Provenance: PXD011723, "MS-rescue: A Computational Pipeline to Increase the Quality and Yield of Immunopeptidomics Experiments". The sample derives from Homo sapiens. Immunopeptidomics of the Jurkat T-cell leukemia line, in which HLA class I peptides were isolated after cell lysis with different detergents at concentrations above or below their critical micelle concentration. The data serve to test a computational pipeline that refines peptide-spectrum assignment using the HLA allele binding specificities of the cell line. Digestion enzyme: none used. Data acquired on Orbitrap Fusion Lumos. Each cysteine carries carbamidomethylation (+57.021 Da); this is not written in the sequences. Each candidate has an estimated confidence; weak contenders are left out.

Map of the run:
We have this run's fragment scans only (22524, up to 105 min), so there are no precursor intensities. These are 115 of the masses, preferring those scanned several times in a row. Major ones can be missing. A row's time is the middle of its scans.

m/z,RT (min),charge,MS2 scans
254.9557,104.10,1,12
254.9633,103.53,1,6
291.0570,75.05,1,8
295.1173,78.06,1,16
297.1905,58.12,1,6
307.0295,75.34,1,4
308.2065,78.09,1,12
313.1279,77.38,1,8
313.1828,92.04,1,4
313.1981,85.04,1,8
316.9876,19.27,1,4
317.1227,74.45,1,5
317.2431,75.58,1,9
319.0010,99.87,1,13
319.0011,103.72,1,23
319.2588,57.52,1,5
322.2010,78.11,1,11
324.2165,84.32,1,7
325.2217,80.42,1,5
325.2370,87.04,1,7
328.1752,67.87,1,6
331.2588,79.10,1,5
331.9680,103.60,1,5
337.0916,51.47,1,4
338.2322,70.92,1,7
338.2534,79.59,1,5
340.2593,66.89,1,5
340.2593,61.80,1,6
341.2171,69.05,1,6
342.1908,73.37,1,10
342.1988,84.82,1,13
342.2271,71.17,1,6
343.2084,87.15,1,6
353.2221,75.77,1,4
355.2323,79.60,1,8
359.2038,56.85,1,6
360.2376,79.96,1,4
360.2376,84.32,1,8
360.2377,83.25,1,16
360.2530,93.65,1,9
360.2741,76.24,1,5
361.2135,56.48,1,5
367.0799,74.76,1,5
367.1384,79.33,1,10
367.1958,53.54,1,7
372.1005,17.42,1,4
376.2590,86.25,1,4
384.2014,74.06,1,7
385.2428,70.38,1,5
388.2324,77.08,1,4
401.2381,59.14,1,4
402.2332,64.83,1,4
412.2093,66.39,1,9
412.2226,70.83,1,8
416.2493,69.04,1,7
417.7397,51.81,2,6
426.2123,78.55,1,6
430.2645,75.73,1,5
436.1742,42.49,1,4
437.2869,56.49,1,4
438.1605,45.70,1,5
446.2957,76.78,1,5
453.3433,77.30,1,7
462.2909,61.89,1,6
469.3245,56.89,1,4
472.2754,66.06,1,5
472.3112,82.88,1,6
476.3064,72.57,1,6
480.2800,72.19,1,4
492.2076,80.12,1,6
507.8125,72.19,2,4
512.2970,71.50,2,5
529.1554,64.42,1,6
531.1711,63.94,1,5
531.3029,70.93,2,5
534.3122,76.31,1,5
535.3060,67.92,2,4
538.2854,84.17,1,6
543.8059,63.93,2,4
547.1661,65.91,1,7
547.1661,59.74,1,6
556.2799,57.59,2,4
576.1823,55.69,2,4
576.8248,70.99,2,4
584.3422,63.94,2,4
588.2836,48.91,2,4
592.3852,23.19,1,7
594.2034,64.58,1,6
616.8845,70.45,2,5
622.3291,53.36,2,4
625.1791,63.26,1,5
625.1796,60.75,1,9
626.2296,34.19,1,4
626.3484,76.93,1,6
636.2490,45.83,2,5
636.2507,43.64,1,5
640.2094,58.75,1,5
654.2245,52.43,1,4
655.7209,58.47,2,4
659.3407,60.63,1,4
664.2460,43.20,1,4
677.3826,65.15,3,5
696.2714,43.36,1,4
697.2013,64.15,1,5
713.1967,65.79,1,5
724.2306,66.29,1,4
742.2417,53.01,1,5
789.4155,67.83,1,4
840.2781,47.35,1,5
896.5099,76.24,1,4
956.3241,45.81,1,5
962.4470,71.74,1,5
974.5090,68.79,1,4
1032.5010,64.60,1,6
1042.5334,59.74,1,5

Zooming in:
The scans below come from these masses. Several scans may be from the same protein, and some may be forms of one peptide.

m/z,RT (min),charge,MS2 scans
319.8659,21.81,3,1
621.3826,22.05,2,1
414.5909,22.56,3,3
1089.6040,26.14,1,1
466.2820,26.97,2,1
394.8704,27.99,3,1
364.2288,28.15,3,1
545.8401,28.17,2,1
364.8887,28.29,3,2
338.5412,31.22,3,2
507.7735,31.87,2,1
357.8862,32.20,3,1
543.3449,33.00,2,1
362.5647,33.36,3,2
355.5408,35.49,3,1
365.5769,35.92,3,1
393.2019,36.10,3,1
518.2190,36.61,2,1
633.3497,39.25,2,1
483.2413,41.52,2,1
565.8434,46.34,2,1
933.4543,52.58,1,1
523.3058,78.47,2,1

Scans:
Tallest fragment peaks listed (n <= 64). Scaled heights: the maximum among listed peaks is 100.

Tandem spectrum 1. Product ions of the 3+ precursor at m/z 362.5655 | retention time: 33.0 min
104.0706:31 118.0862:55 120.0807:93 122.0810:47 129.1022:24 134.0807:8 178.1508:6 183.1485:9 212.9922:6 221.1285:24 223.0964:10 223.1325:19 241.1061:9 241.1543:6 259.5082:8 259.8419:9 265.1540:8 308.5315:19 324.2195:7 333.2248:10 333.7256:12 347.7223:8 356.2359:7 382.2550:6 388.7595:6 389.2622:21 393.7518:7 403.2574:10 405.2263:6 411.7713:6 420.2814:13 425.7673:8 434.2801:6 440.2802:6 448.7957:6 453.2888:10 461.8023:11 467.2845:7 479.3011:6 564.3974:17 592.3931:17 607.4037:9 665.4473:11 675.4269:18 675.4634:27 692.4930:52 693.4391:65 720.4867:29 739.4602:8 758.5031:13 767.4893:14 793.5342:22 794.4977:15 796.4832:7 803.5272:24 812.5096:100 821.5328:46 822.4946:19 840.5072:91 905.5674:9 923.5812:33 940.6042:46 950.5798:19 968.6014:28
First choice: KPRKPITFV
Certainty: 99%
Next best: n/a
Protein: RNA N(6)-adenosine-methyltransferase METTL16 (METTL16, Q86W50)
Assignments:
y1	118.0862
Imm-F	120.0807
y2	265.1540
b3	382.2550
y8²⁺	479.3011
internal PRKPI	592.3931
b5	607.4037
a6	692.4930
internal PRKPIT	693.4391
b6	720.4867
a7	793.5342
b7-H2O	803.5272
b7	821.5328
a8	940.6042
b8	968.6014

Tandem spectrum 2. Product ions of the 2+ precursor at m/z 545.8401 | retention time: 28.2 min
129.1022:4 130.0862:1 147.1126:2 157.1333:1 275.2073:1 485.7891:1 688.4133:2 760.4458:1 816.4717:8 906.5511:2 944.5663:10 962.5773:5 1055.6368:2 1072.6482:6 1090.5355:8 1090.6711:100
First choice: ALYRLAQKK
Certainty: 99%
Next best: n/a
Protein: Phenylalanine--tRNA ligase alpha subunit (FARSA, Q9Y285)
Assignments:
y1-H2O	129.1022
y1-NH3	130.0862
y1	147.1126
a2	157.1333
y2	275.2073
b6	688.4133
b7	816.4717
y7	906.5511
b8	944.5663
parent	1090.6711

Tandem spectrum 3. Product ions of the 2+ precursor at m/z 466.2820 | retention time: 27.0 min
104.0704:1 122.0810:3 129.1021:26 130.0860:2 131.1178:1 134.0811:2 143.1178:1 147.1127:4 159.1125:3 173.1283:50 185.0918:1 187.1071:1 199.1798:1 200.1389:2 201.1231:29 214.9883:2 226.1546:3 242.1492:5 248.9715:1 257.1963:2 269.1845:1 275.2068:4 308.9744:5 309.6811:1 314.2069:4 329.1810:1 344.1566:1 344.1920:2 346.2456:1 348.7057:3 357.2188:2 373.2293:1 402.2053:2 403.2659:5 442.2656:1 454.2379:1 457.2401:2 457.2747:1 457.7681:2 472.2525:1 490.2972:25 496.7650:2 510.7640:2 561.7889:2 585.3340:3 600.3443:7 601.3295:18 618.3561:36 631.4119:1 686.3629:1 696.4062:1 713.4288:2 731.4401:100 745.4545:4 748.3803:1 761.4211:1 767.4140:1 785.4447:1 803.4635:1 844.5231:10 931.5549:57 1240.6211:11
First choice: SLLQSGAKK
Certainty: 99%
Next best: n/a
Protein: Myb-binding protein 1A (MYBBP1A, Q9BQG0)
Assignments:
y1-H2O	129.1021
y1-NH3	130.0860
y1	147.1127
a2	173.1283
internal AK	200.1389
b2	201.1231
internal LQ	242.1492
y2-H2O	257.1963
y2	275.2068
y6²⁺	309.6811
b3	314.2069
internal LQS	329.1810
internal QSGA	344.1566
internal SGAK	344.1920
y3	346.2456
y7-H2O²⁺	357.2188
y4	403.2659
b4	442.2656
parent-H2O²⁺	457.2747
parent-NH3²⁺	457.7681
y5	490.2972
y6-H2O	600.3443
y6-NH3	601.3295
y6	618.3561
y7-H2O	713.4288
y7	731.4401
b8	785.4447
y8	844.5231
parent	931.5549

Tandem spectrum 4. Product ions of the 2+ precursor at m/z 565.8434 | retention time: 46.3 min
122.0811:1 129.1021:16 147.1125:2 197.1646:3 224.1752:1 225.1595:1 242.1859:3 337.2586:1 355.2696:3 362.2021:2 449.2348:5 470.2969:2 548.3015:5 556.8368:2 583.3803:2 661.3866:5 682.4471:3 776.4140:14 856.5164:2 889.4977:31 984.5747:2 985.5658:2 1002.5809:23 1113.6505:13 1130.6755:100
First choice: KLIDIVSSQK
Certainty: 99%
Next best: n/a
Protein: Serine/threonine-protein kinase Chk1 (CHEK1, O14757)
Assignments:
y1-H2O	129.1021
y1	147.1125
b2-H2O	224.1752
b2-NH3	225.1595
b2	242.1859
b3-H2O	337.2586
b3	355.2696
y3	362.2021
y4	449.2348
b4	470.2969
y5	548.3015
parent-H2O²⁺	556.8368
b5	583.3803
y6	661.3866
b6	682.4471
y7	776.4140
b8	856.5164
y8	889.4977
b9	984.5747
y9	1002.5809
parent	1130.6755

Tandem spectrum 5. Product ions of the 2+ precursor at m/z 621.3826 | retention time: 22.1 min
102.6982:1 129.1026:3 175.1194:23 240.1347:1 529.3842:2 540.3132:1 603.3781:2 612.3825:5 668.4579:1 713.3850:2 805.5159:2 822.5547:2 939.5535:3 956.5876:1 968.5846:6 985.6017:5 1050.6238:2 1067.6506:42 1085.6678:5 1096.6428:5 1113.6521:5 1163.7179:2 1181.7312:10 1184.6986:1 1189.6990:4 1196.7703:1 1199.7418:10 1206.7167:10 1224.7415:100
First choice: KQYHRILKR
Certainty: 99%
Next best: n/a
Protein: Nuclear transcription factor Y subunit alpha (NFYA, P23511)
Assignments:
y1	175.1194
b2-NH3	240.1347
y4	529.3842
parent-H2O²⁺	612.3825
y5-NH3	668.4579
b5	713.3850
y6-NH3	805.5159
b7	939.5535
y7-NH3	968.5846
y7	985.6017
b8-NH3	1050.6238
b8	1067.6506
y8-NH3	1096.6428

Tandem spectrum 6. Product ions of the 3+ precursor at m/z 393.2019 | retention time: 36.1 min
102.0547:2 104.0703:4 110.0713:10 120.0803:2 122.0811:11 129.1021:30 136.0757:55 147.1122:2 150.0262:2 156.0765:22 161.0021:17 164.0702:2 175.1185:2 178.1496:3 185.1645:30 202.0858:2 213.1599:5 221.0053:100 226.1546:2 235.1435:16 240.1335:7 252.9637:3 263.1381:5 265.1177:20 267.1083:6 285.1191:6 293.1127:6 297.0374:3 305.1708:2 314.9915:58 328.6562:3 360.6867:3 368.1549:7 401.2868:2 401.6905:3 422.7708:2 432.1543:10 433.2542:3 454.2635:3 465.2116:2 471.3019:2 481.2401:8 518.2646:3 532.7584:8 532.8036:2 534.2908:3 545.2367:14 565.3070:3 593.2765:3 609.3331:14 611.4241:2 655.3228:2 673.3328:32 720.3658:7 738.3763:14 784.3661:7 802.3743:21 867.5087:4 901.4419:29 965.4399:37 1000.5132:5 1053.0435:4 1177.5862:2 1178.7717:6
First choice: IVYEKIM[Oxidation]EH
Certainty: 99%
Next best: n/a
Protein: U5 small nuclear ribonucleoprotein 200 kDa helicase (SNRNP200, O75643)
Assignments:
Imm-E	102.0547
Imm-H	110.0713
Imm-Y	136.0757
y1	156.0765
a2	185.1645
b2	213.1599
y2-H2O	267.1083
y2	285.1191
y5-NH3²⁺	328.6562
y3-CH4SO	368.1549
y6²⁺	401.6905
y3	432.1543
y4-CH4SO	481.2401
internal EKIM[Oxidation]	518.2646
y8²⁺	532.7584
internal YEKI	534.2908
y4	545.2367
y5-CH4SO	609.3331
y5-H2O	655.3228
y5	673.3328
y6-CH4SO	738.3763
y6-H2O	784.3661
y6	802.3743
y7-CH4SO	901.4419
y7	965.4399
y8-CH4SO	1000.5132
parent	1177.5862

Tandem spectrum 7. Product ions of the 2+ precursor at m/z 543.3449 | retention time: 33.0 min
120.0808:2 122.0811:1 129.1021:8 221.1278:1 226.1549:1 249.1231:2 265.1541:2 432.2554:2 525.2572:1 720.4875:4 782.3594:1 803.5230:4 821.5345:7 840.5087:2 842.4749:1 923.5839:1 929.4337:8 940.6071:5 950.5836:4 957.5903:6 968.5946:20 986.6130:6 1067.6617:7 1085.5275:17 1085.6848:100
The same neutral mass as scan 1, at another charge and at about the same time. The peaks in common include scan 1's b6, b7, b8 and y2.
First choice: KPRKPITFV
Certainty: 99%
Next best: n/a
Protein: RNA N(6)-adenosine-methyltransferase METTL16 (METTL16, Q86W50)
Assignments:
Imm-F	120.0808
b2	226.1549
y2	265.1541
b6	720.4875
b7-H2O	803.5230
b7	821.5345
a8	940.6071
b8-H2O	950.5836
y8	957.5903
b8	968.5946
parent	1085.6848

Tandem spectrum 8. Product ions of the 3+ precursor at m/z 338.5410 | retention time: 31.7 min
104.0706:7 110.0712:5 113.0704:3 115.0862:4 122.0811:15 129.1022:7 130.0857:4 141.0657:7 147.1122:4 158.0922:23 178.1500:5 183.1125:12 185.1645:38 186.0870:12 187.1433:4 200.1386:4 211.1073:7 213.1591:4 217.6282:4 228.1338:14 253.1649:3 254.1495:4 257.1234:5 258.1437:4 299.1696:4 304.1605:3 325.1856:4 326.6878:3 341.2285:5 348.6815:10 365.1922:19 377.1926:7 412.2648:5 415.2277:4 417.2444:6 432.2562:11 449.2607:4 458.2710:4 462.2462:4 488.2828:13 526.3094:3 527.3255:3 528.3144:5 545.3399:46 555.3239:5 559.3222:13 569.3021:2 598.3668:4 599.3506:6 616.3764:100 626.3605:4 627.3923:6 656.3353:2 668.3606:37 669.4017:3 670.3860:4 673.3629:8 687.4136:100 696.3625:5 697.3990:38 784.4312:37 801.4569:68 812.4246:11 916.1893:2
First choice: VLNAALREK
Certainty: 99%
Next best: n/a
Protein: Protein phosphatase 1 regulatory subunit 35 (PPP1R35, Q8TAP8)
Assignments:
y1-H2O	129.1022
y1-NH3	130.0857
y1	147.1122
internal NA-CO	158.0922
a2	185.1645
internal NA	186.0870
internal LN-CO	200.1386
b2	213.1591
internal LN	228.1338
internal NAA	257.1234
y2-H2O	258.1437
internal LNA	299.1696
internal ALR	341.2285
internal AALR	412.2648
y3-NH3	415.2277
y3	432.2562
y8-NH3²⁺	449.2607
y4-H2O	527.3255
y4-NH3	528.3144
y4	545.3399
y5-H2O	598.3668
y5-NH3	599.3506
y5	616.3764
y6-H2O	669.4017
y6-NH3	670.3860
y6	687.4136
y7-NH3	784.4312
y7	801.4569

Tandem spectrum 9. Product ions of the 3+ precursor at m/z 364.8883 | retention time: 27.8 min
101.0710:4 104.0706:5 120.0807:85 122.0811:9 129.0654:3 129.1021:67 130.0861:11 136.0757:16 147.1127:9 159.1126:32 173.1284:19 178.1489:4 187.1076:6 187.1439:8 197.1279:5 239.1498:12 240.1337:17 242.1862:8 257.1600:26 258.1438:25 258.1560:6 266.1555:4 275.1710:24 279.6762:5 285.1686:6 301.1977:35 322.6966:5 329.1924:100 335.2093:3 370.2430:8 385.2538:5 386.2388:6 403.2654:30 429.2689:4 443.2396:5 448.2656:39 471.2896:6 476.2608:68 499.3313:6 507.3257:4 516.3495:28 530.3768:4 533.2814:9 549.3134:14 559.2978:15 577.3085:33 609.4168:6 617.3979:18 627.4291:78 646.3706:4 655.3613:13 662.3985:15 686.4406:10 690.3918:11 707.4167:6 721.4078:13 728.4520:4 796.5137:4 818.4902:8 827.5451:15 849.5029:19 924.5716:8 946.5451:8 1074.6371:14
First choice: RTAFTLKQK
Certainty: 99%
Next best: n/a
Protein: Schlafen family member 11 (SLFN11, Q7Z7L1) (or a close relative)
Assignments:
Imm-Q	101.0710
Imm-F	120.0807
y1-H2O	129.1021
y1-NH3	130.0861
y1	147.1127
internal LK	242.1862
y2-H2O	257.1600
y2-NH3	258.1438
b2	258.1560
y2	275.1710
a3	301.1977
b3	329.1924
internal LKQ	370.2430
y3-H2O	385.2538
y3-NH3	386.2388
y3	403.2654
a4	448.2656
internal TLKQ	471.2896
b4	476.2608
y4	516.3495
a5	549.3134
b5-H2O	559.2978
b5	577.3085
y5	617.3979
a6	662.3985
b6	690.3918
b7	818.4902
b8	946.5451

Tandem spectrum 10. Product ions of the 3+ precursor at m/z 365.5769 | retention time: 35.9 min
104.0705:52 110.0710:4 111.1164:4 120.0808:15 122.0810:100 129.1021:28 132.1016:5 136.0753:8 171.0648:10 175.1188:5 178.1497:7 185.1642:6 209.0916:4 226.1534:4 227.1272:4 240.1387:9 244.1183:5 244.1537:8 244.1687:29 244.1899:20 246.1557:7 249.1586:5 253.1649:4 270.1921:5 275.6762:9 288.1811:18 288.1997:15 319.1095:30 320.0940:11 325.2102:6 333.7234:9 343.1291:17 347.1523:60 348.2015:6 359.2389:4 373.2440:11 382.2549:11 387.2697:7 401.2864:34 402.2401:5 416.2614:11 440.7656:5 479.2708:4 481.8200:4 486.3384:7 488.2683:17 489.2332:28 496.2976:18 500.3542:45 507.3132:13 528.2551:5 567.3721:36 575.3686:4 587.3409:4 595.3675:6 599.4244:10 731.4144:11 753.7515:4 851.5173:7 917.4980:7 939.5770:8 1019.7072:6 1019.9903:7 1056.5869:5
First choice: RPKNVVLRL
Certainty: 99%
Next best: n/a
Protein: FERM, ARHGEF and pleckstrin domain-containing protein 2 (FARP2, O94887)
Assignments:
y1	132.1016
b4-NH3²⁺	240.1387
y2-H2O	270.1921
y2	288.1997
b3	382.2549
y3	401.2864
b4-NH3	479.2708
b4	496.2976
y4	500.3542
a5	567.3721
b5	595.3675
y5	599.4244

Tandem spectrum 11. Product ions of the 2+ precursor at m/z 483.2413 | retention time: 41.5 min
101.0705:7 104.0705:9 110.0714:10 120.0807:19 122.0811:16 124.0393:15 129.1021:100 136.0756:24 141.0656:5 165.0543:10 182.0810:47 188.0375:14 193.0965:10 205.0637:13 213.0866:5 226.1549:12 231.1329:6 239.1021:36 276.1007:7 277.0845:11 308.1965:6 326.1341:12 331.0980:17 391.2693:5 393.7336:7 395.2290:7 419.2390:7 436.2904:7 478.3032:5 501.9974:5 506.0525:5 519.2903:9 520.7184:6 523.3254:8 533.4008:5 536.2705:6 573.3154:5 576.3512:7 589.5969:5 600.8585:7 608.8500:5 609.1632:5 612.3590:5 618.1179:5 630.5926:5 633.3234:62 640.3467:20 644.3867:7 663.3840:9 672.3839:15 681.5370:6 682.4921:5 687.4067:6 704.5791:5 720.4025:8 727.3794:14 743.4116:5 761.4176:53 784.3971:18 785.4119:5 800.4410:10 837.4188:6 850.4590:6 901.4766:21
First choice: GM[Oxidation]KPPLSGY
Certainty: 99%
Next best: n/a
Protein: Protein SPT2 homolog (SPTY2D1, Q68D10)
Assignments:
Imm-Y	136.0756
b2-CH4SO	141.0656
y1	182.0810
b2	205.0637
y2	239.1021
internal PPL	308.1965
y3	326.1341
internal PPLS	395.2290
internal KPPL	436.2904
y5	536.2705
b6-CH4SO	576.3512
y6	633.3234
b6	640.3467
b7-CH4SO	663.3840
b8-CH4SO	720.4025
b7	727.3794
y7-H2O	743.4116
y7	761.4176
b8	784.3971

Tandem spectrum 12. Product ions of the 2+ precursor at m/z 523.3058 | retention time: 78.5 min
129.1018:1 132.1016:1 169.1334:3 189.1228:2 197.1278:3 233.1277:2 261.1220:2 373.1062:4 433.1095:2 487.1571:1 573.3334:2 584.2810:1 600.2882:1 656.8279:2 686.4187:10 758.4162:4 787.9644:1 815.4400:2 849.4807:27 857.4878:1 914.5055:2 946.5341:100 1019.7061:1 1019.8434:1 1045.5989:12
First choice: VPYLRDLGL
Certainty: 99%
Next best: n/a
Protein: ATP-binding cassette sub-family G member 1 (ABCG1, P45844)
Assignments:
y1	132.1016
a2	169.1334
y2	189.1228
b2	197.1278
internal PY-CO	233.1277
internal PY	261.1220
y5	573.3334
y6	686.4187
internal PYLRDL	758.4162
y7	849.4807
b7	857.4878
b8	914.5055
y8	946.5341
parent	1045.5989

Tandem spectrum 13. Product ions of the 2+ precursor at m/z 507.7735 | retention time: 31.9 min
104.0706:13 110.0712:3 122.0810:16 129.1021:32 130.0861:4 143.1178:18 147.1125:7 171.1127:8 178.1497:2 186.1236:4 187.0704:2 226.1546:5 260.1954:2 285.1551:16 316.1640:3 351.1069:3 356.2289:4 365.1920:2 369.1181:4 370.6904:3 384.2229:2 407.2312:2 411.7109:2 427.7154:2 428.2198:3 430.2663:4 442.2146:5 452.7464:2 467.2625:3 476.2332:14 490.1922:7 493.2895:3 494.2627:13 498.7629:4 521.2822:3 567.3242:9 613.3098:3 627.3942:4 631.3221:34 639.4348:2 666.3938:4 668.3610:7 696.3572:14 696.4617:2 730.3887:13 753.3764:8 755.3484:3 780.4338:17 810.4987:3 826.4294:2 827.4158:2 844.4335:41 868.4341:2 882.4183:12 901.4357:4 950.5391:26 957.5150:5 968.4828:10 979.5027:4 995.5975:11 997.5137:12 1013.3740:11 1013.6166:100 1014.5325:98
First choice: GLNVHSM[Oxidation]LK
Certainty: 99%
Next best: n/a
Protein: Large ribosomal subunit protein uL4m (MRPL4, Q9BYD3)
Assignments:
Imm-H	110.0712
y1-H2O	129.1021
y1-NH3	130.0861
a2	143.1178
y1	147.1125
b2	171.1127
y2	260.1954
b3	285.1551
y5²⁺	316.1640
a4	356.2289
b4	384.2229
y3	407.2312
y4-CH4SO	430.2663
a5	493.2895
y4	494.2627
parent-H2O²⁺	498.7629
b5	521.2822
y5-CH4SO	567.3242
y5-H2O	613.3098
y5	631.3221
y6-CH4SO	666.3938
y6	730.3887
b7	755.3484
y7-CH4SO	780.4338
y7-H2O	826.4294
y7	844.4335
b8	868.4341
y8	957.5150
parent	1014.5325

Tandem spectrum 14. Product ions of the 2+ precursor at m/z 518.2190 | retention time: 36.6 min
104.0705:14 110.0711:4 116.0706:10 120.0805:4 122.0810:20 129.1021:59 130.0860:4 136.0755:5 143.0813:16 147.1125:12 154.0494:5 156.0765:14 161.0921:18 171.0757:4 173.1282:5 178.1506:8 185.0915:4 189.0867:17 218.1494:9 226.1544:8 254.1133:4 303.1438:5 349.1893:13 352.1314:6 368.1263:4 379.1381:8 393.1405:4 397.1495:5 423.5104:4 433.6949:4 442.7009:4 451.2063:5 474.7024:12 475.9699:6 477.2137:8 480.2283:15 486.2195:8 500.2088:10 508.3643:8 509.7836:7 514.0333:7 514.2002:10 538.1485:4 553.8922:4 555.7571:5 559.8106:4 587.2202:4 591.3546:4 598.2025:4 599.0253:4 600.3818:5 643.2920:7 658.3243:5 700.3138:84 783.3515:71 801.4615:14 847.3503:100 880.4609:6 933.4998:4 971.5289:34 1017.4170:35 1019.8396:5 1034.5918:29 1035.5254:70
First choice: STM[Oxidation]GYMMAK
Certainty: 99%
Next best: n/a
Protein: Heat shock protein HSP 90-beta (HSP90AB1, P08238) (or a close relative)
Assignments:
y1-H2O	129.1021
y1-NH3	130.0860
Imm-Y	136.0755
y1	147.1125
a2	161.0921
b2-H2O	171.0757
b2	189.0867
y2	218.1494
y3	349.1893
internal GYM	352.1314
internal M[Oxidation]GY	368.1263
b4	393.1405
y8-CH4SO²⁺	442.7009
y8²⁺	474.7024
y4	480.2283
parent-CH4SO²⁺	486.2195
y5	643.2920
y6	700.3138
y7-CH4SO	783.3515
y7	847.3503

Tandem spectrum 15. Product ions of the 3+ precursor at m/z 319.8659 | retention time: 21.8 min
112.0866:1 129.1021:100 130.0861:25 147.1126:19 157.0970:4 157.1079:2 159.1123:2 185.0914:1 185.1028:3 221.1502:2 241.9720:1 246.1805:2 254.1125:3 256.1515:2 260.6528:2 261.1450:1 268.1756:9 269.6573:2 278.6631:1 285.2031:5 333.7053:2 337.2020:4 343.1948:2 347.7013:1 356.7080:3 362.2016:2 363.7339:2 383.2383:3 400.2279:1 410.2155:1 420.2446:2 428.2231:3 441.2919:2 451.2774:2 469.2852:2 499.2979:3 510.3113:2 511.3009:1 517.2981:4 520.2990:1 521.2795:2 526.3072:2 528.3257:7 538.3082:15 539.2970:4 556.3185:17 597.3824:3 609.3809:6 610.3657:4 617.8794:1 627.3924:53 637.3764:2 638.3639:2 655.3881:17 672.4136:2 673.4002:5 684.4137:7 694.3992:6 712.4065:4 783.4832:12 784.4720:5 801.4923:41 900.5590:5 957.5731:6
First choice: GVKRPSSVK
Certainty: 99%
Next best: n/a
Protein: Heterogeneous nuclear ribonucleoprotein L (HNRNPL, P14866)
Assignments:
Imm-R-NH3	112.0866
a2	129.1021
y1-NH3	130.0861
y1	147.1126
b2	157.0970
internal PS	185.0914
b4²⁺	221.1502
y2	246.1805
internal KR	285.2031
y6²⁺	337.2020
b7-H2O²⁺	347.7013
b7²⁺	356.7080
y4	420.2446
internal RPSS	428.2231
b4	441.2919
internal KRPS	469.2852
y5	517.2981
y6-H2O	655.3881
y6	673.4002
a7	684.4137
b7-H2O	694.3992
b7	712.4065
y7-H2O	783.4832
y7-NH3	784.4720
y7	801.4923
y8	900.5590

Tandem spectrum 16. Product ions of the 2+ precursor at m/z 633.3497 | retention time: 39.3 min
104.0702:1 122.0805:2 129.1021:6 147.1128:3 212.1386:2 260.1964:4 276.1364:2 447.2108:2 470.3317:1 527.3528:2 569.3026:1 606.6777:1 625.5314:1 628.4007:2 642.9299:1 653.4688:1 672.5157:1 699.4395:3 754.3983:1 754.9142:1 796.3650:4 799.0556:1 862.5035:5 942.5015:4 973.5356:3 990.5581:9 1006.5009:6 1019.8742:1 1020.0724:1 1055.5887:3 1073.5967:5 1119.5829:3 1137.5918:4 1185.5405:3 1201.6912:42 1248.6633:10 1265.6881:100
First choice: KM[Oxidation]QYATGPLLK
Certainty: 99%
Next best: n/a
Protein: Thioredoxin reductase-like selenoprotein T (SELENOT, P62341)
Assignments:
y1-H2O	129.1021
y1	147.1128
b2-CH4SO	212.1386
y2	260.1964
b2	276.1364
b8²⁺	447.2108
y4	470.3317
y5	527.3528
y10²⁺	569.3026
y6	628.4007
y7	699.4395
b7	796.3650
y8	862.5035
b9-CH4SO	942.5015
y9-NH3	973.5356
y9	990.5581
b9	1006.5009
b10-CH4SO	1055.5887
y10-CH4SO	1073.5967
b10	1119.5829
y10	1137.5918
parent	1265.6881

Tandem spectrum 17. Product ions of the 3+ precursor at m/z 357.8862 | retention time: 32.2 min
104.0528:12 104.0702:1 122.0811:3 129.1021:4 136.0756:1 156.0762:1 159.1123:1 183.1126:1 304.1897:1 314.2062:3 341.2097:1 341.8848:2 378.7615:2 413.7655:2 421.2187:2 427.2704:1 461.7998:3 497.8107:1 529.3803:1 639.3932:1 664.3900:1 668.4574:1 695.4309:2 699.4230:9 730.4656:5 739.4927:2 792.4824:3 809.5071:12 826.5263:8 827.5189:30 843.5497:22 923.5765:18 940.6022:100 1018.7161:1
First choice: MPSARLRKL
Certainty: 99%
Next best: n/a
Protein: F-actin-capping protein subunit beta (CAPZB, P47756)
Assignments:
Imm-M	104.0528
y8³⁺	314.2062
y6²⁺	378.7615
y7-NH3²⁺	413.7655
y8-H2O²⁺	461.7998
y4	529.3803
y5-NH3	668.4574
y6-NH3	739.4927
y7-NH3	826.5263
y7	843.5497
y8-NH3	923.5765
y8	940.6022

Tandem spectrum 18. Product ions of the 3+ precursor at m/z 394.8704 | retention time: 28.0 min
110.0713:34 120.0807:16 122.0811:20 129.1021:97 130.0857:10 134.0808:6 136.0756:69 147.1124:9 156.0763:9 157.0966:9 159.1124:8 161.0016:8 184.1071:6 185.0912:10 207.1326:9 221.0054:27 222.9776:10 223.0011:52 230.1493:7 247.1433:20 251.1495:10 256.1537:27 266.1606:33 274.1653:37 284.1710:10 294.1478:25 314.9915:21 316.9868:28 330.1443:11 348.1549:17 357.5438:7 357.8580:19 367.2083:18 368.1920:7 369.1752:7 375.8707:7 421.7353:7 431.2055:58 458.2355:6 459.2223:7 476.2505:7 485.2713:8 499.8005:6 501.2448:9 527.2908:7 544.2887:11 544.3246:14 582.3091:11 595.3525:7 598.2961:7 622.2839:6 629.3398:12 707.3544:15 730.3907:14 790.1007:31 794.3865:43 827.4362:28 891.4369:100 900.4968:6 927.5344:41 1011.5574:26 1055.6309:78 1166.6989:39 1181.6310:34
First choice: KYPSYIHKM[Oxidation]
Certainty: 99%
Next best: n/a
Protein: Serine hydrolase BPHL (BPHL, Q86WA6)
Assignments:
Imm-H	110.0713
Imm-Y	136.0756
y2-CH4SO	230.1493
y2	294.1478
internal YPS-H2O	330.1443
internal YPS	348.1549
y3-CH4SO	367.2083
b6-NH3²⁺	368.1920
y3	431.2055
b4-H2O	458.2355
b4-NH3	459.2223
b4	476.2505
internal SYIH	501.2448
y4	544.2887
internal PSYIH	598.2961
b5-NH3	622.2839
y5	707.3544
y6-CH4SO	730.3907
y6	794.3865
y7-CH4SO	827.4362
y7	891.4369

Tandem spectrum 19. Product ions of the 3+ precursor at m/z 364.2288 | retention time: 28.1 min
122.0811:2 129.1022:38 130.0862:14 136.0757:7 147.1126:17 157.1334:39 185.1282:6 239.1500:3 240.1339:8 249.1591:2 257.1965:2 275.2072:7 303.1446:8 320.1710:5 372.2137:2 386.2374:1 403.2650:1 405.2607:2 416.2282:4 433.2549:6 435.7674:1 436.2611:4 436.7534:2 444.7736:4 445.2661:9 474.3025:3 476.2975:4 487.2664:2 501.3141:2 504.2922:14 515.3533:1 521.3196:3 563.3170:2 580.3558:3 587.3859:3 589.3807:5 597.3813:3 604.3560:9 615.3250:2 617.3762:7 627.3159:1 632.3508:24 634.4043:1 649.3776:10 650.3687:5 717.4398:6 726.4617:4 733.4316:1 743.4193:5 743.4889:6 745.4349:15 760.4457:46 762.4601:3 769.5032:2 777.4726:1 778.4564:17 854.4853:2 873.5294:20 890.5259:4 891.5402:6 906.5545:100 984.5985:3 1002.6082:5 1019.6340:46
Same neutral mass as scan 2, in a different charge state and at about the same time. Shared peaks include scan 2's y1, y2 and y7.
First choice: ALYRLAQKK
Certainty: 99%
Next best: n/a
Protein: Phenylalanine--tRNA ligase alpha subunit (FARSA, Q9Y285)
Assignments:
y1-H2O	129.1022
y1-NH3	130.0862
Imm-Y	136.0757
y1	147.1126
a2	157.1334
b2	185.1282
y2-H2O	257.1965
y2	275.2072
internal YR	320.1710
y3-NH3	386.2374
y3	403.2650
internal LYR	433.2549
y7-NH3²⁺	445.2661
y4	474.3025
a4	476.2975
b4-NH3	487.2664
b4	504.2922
y5	587.3859
a5	589.3807
b5	617.3762
y6-NH3	726.4617
y6	743.4889
y7	906.5545
y8-NH3	1002.6082
y8	1019.6340

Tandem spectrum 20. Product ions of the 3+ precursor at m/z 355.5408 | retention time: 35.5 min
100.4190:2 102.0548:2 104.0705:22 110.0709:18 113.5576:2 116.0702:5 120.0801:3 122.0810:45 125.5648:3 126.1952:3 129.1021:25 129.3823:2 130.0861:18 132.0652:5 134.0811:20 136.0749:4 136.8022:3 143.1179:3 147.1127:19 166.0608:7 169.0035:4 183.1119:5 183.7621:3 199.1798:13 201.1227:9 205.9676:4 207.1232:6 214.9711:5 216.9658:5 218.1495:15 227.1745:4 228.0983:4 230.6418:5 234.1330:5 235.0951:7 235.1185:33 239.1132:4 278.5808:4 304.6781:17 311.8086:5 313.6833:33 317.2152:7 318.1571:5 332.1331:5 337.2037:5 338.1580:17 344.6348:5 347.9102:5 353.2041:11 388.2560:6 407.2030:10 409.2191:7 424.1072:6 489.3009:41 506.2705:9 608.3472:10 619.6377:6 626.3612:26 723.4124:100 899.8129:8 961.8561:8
First choice: ILDPHTAVAK
Certainty: 99%
Next best: n/a
Protein: Threonine synthase-like 1 (THNSL1, Q8IYQ7)
Assignments:
Imm-H	110.0709
y1-H2O	129.1021
y1-NH3	130.0861
y1	147.1127
a2	199.1798
y2-NH3	201.1227
internal PH-CO	207.1232
y2	218.1495
b2	227.1745
internal PH	235.1185
internal HT	239.1132
y6-H2O²⁺	304.6781
y6²⁺	313.6833
y3	317.2152
y7-H2O²⁺	353.2041
y4	388.2560
internal PHTA	407.2030
internal HTAV	409.2191
y5	489.3009
internal PHTAV	506.2705
y6-H2O	608.3472
y6	626.3612
y7	723.4124

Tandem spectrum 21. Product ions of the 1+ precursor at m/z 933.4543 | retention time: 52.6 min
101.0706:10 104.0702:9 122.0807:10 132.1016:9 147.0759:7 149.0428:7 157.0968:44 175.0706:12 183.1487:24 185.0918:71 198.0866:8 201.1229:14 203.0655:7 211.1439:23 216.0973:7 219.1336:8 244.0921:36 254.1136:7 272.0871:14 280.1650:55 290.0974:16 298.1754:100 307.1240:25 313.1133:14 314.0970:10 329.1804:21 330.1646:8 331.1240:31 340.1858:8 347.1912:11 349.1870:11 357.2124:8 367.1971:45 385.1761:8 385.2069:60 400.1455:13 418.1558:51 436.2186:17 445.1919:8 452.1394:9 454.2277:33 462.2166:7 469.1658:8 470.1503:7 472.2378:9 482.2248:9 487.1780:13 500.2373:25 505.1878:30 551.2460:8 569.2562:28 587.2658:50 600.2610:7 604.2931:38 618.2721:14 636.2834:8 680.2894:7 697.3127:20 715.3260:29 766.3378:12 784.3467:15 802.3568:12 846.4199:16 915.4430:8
First choice: SPISSDQSL
Certainty: 99%
Next best: n/a
Protein: Mediator of RNA polymerase II transcription subunit 1 (MED1, Q15648)
Assignments:
Imm-Q	101.0706
y1	132.1016
internal SS-CO	147.0759
a2	157.0968
internal SS	175.0706
internal PI-CO	183.1487
b2	185.0918
internal QS-H2O	198.0866
y2-H2O	201.1229
internal SD	203.0655
internal PI	211.1439
internal QS	216.0973
y2	219.1336
internal DQ	244.0921
internal SSD-H2O	272.0871
internal SSD	290.0974
b3	298.1754
internal SDQ-H2O	313.1133
y3-H2O	329.1804
internal SDQ	331.1240
y3	347.1912
a4	357.2124
b4-H2O	367.1971
b4	385.2069
internal SSDQ	418.1558
y4-NH3	445.1919
b5-H2O	454.2277
y4	462.2166
b5	472.2378
internal PISSD	500.2373
b6-H2O	569.2562
b6	587.2658
y6-H2O	618.2721
y6	636.2834
b7-H2O	697.3127
b7	715.3260
b8-H2O	784.3467
b8	802.3568
y8	846.4199
parent-H2O	915.4430

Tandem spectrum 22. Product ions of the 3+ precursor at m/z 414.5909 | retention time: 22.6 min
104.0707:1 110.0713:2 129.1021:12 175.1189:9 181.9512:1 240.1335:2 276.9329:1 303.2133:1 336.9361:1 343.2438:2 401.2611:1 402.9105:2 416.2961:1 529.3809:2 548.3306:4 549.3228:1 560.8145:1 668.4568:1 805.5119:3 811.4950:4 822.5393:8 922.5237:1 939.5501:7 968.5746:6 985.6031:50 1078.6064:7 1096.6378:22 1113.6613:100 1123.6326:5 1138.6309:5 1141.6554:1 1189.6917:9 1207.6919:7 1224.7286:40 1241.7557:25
The same neutral mass as scan 5, at another charge. Shared peaks include scan 5's b7, y1, y4 and y7.
First choice: KQYHRILKR
Certainty: 99%
Next best: n/a
Protein: Nuclear transcription factor Y subunit alpha (NFYA, P23511)
Assignments:
Imm-H	110.0713
y1	175.1189
b2-NH3	240.1335
y2	303.2133
y5²⁺	343.2438
y3	416.2961
y4	529.3809
y5-NH3	668.4568
y6-NH3	805.5119
y6	822.5393
b7-NH3	922.5237
b7	939.5501
y7-NH3	968.5746
y7	985.6031
y8-NH3	1096.6378
y8	1113.6613
parent	1241.7557

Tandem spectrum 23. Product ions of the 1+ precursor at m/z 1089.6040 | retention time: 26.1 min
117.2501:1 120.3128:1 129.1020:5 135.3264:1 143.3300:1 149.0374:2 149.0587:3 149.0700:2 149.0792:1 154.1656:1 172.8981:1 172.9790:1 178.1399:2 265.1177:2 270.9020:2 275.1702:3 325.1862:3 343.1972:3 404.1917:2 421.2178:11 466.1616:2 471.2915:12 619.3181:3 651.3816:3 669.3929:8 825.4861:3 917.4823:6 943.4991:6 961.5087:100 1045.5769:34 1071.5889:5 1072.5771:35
First choice: YTRPTPVQK
Certainty: 99%
Next best: n/a
Protein: ATP-dependent RNA helicase DDX3X (DDX3X, O00571) (or a close relative)
Assignments:
y1-H2O	129.1020
b2	265.1177
y2	275.1702
internal PVQ	325.1862
b3	421.2178
y4	471.2915
b5	619.3181
y6-H2O	651.3816
y6	669.3929
y7	825.4861
b8	943.4991
parent-H2O	1071.5889
parent-NH3	1072.5771

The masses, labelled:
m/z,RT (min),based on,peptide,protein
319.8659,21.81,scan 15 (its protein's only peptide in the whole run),GVKRPSSVK,HNRNPL (rests on one peptide)
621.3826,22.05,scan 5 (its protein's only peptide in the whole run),KQYHRILKR,NFYA (rests on one peptide)
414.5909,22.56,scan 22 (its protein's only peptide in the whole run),KQYHRILKR,NFYA (rests on one peptide)
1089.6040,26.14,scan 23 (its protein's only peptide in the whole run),YTRPTPVQK,DDX3X (or a close relative) (rests on one peptide)
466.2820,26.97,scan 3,SLLQSGAKK,MYBBP1A
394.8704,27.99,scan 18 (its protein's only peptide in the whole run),KYPSYIHKM[Oxidation],BPHL (rests on one peptide)
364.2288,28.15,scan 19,ALYRLAQKK,FARSA
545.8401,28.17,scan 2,ALYRLAQKK,FARSA
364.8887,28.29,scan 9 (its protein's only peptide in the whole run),RTAFTLKQK,SLFN11 (or a close relative) (rests on one peptide)
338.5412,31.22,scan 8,VLNAALREK,PPP1R35
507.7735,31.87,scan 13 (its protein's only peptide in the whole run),GLNVHSM[Oxidation]LK,MRPL4 (rests on one peptide)
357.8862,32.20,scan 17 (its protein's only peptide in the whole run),MPSARLRKL,CAPZB (rests on one peptide)
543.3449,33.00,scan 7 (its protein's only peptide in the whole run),KPRKPITFV,METTL16 (rests on one peptide)
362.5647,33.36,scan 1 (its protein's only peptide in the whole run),KPRKPITFV,METTL16 (rests on one peptide)
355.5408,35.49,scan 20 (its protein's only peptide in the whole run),ILDPHTAVAK,THNSL1 (rests on one peptide)
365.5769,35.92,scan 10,RPKNVVLRL,FARP2
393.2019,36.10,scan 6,IVYEKIM[Oxidation]EH,SNRNP200
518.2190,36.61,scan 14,STM[Oxidation]GYMMAK,HSP90AB1 (or a close relative)
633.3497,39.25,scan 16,KM[Oxidation]QYATGPLLK,SELENOT
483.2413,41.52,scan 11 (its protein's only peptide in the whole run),GM[Oxidation]KPPLSGY,SPTY2D1 (rests on one peptide)
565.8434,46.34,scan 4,KLIDIVSSQK,CHEK1
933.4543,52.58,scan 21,SPISSDQSL,MED1
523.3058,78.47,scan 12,VPYLRDLGL,ABCG1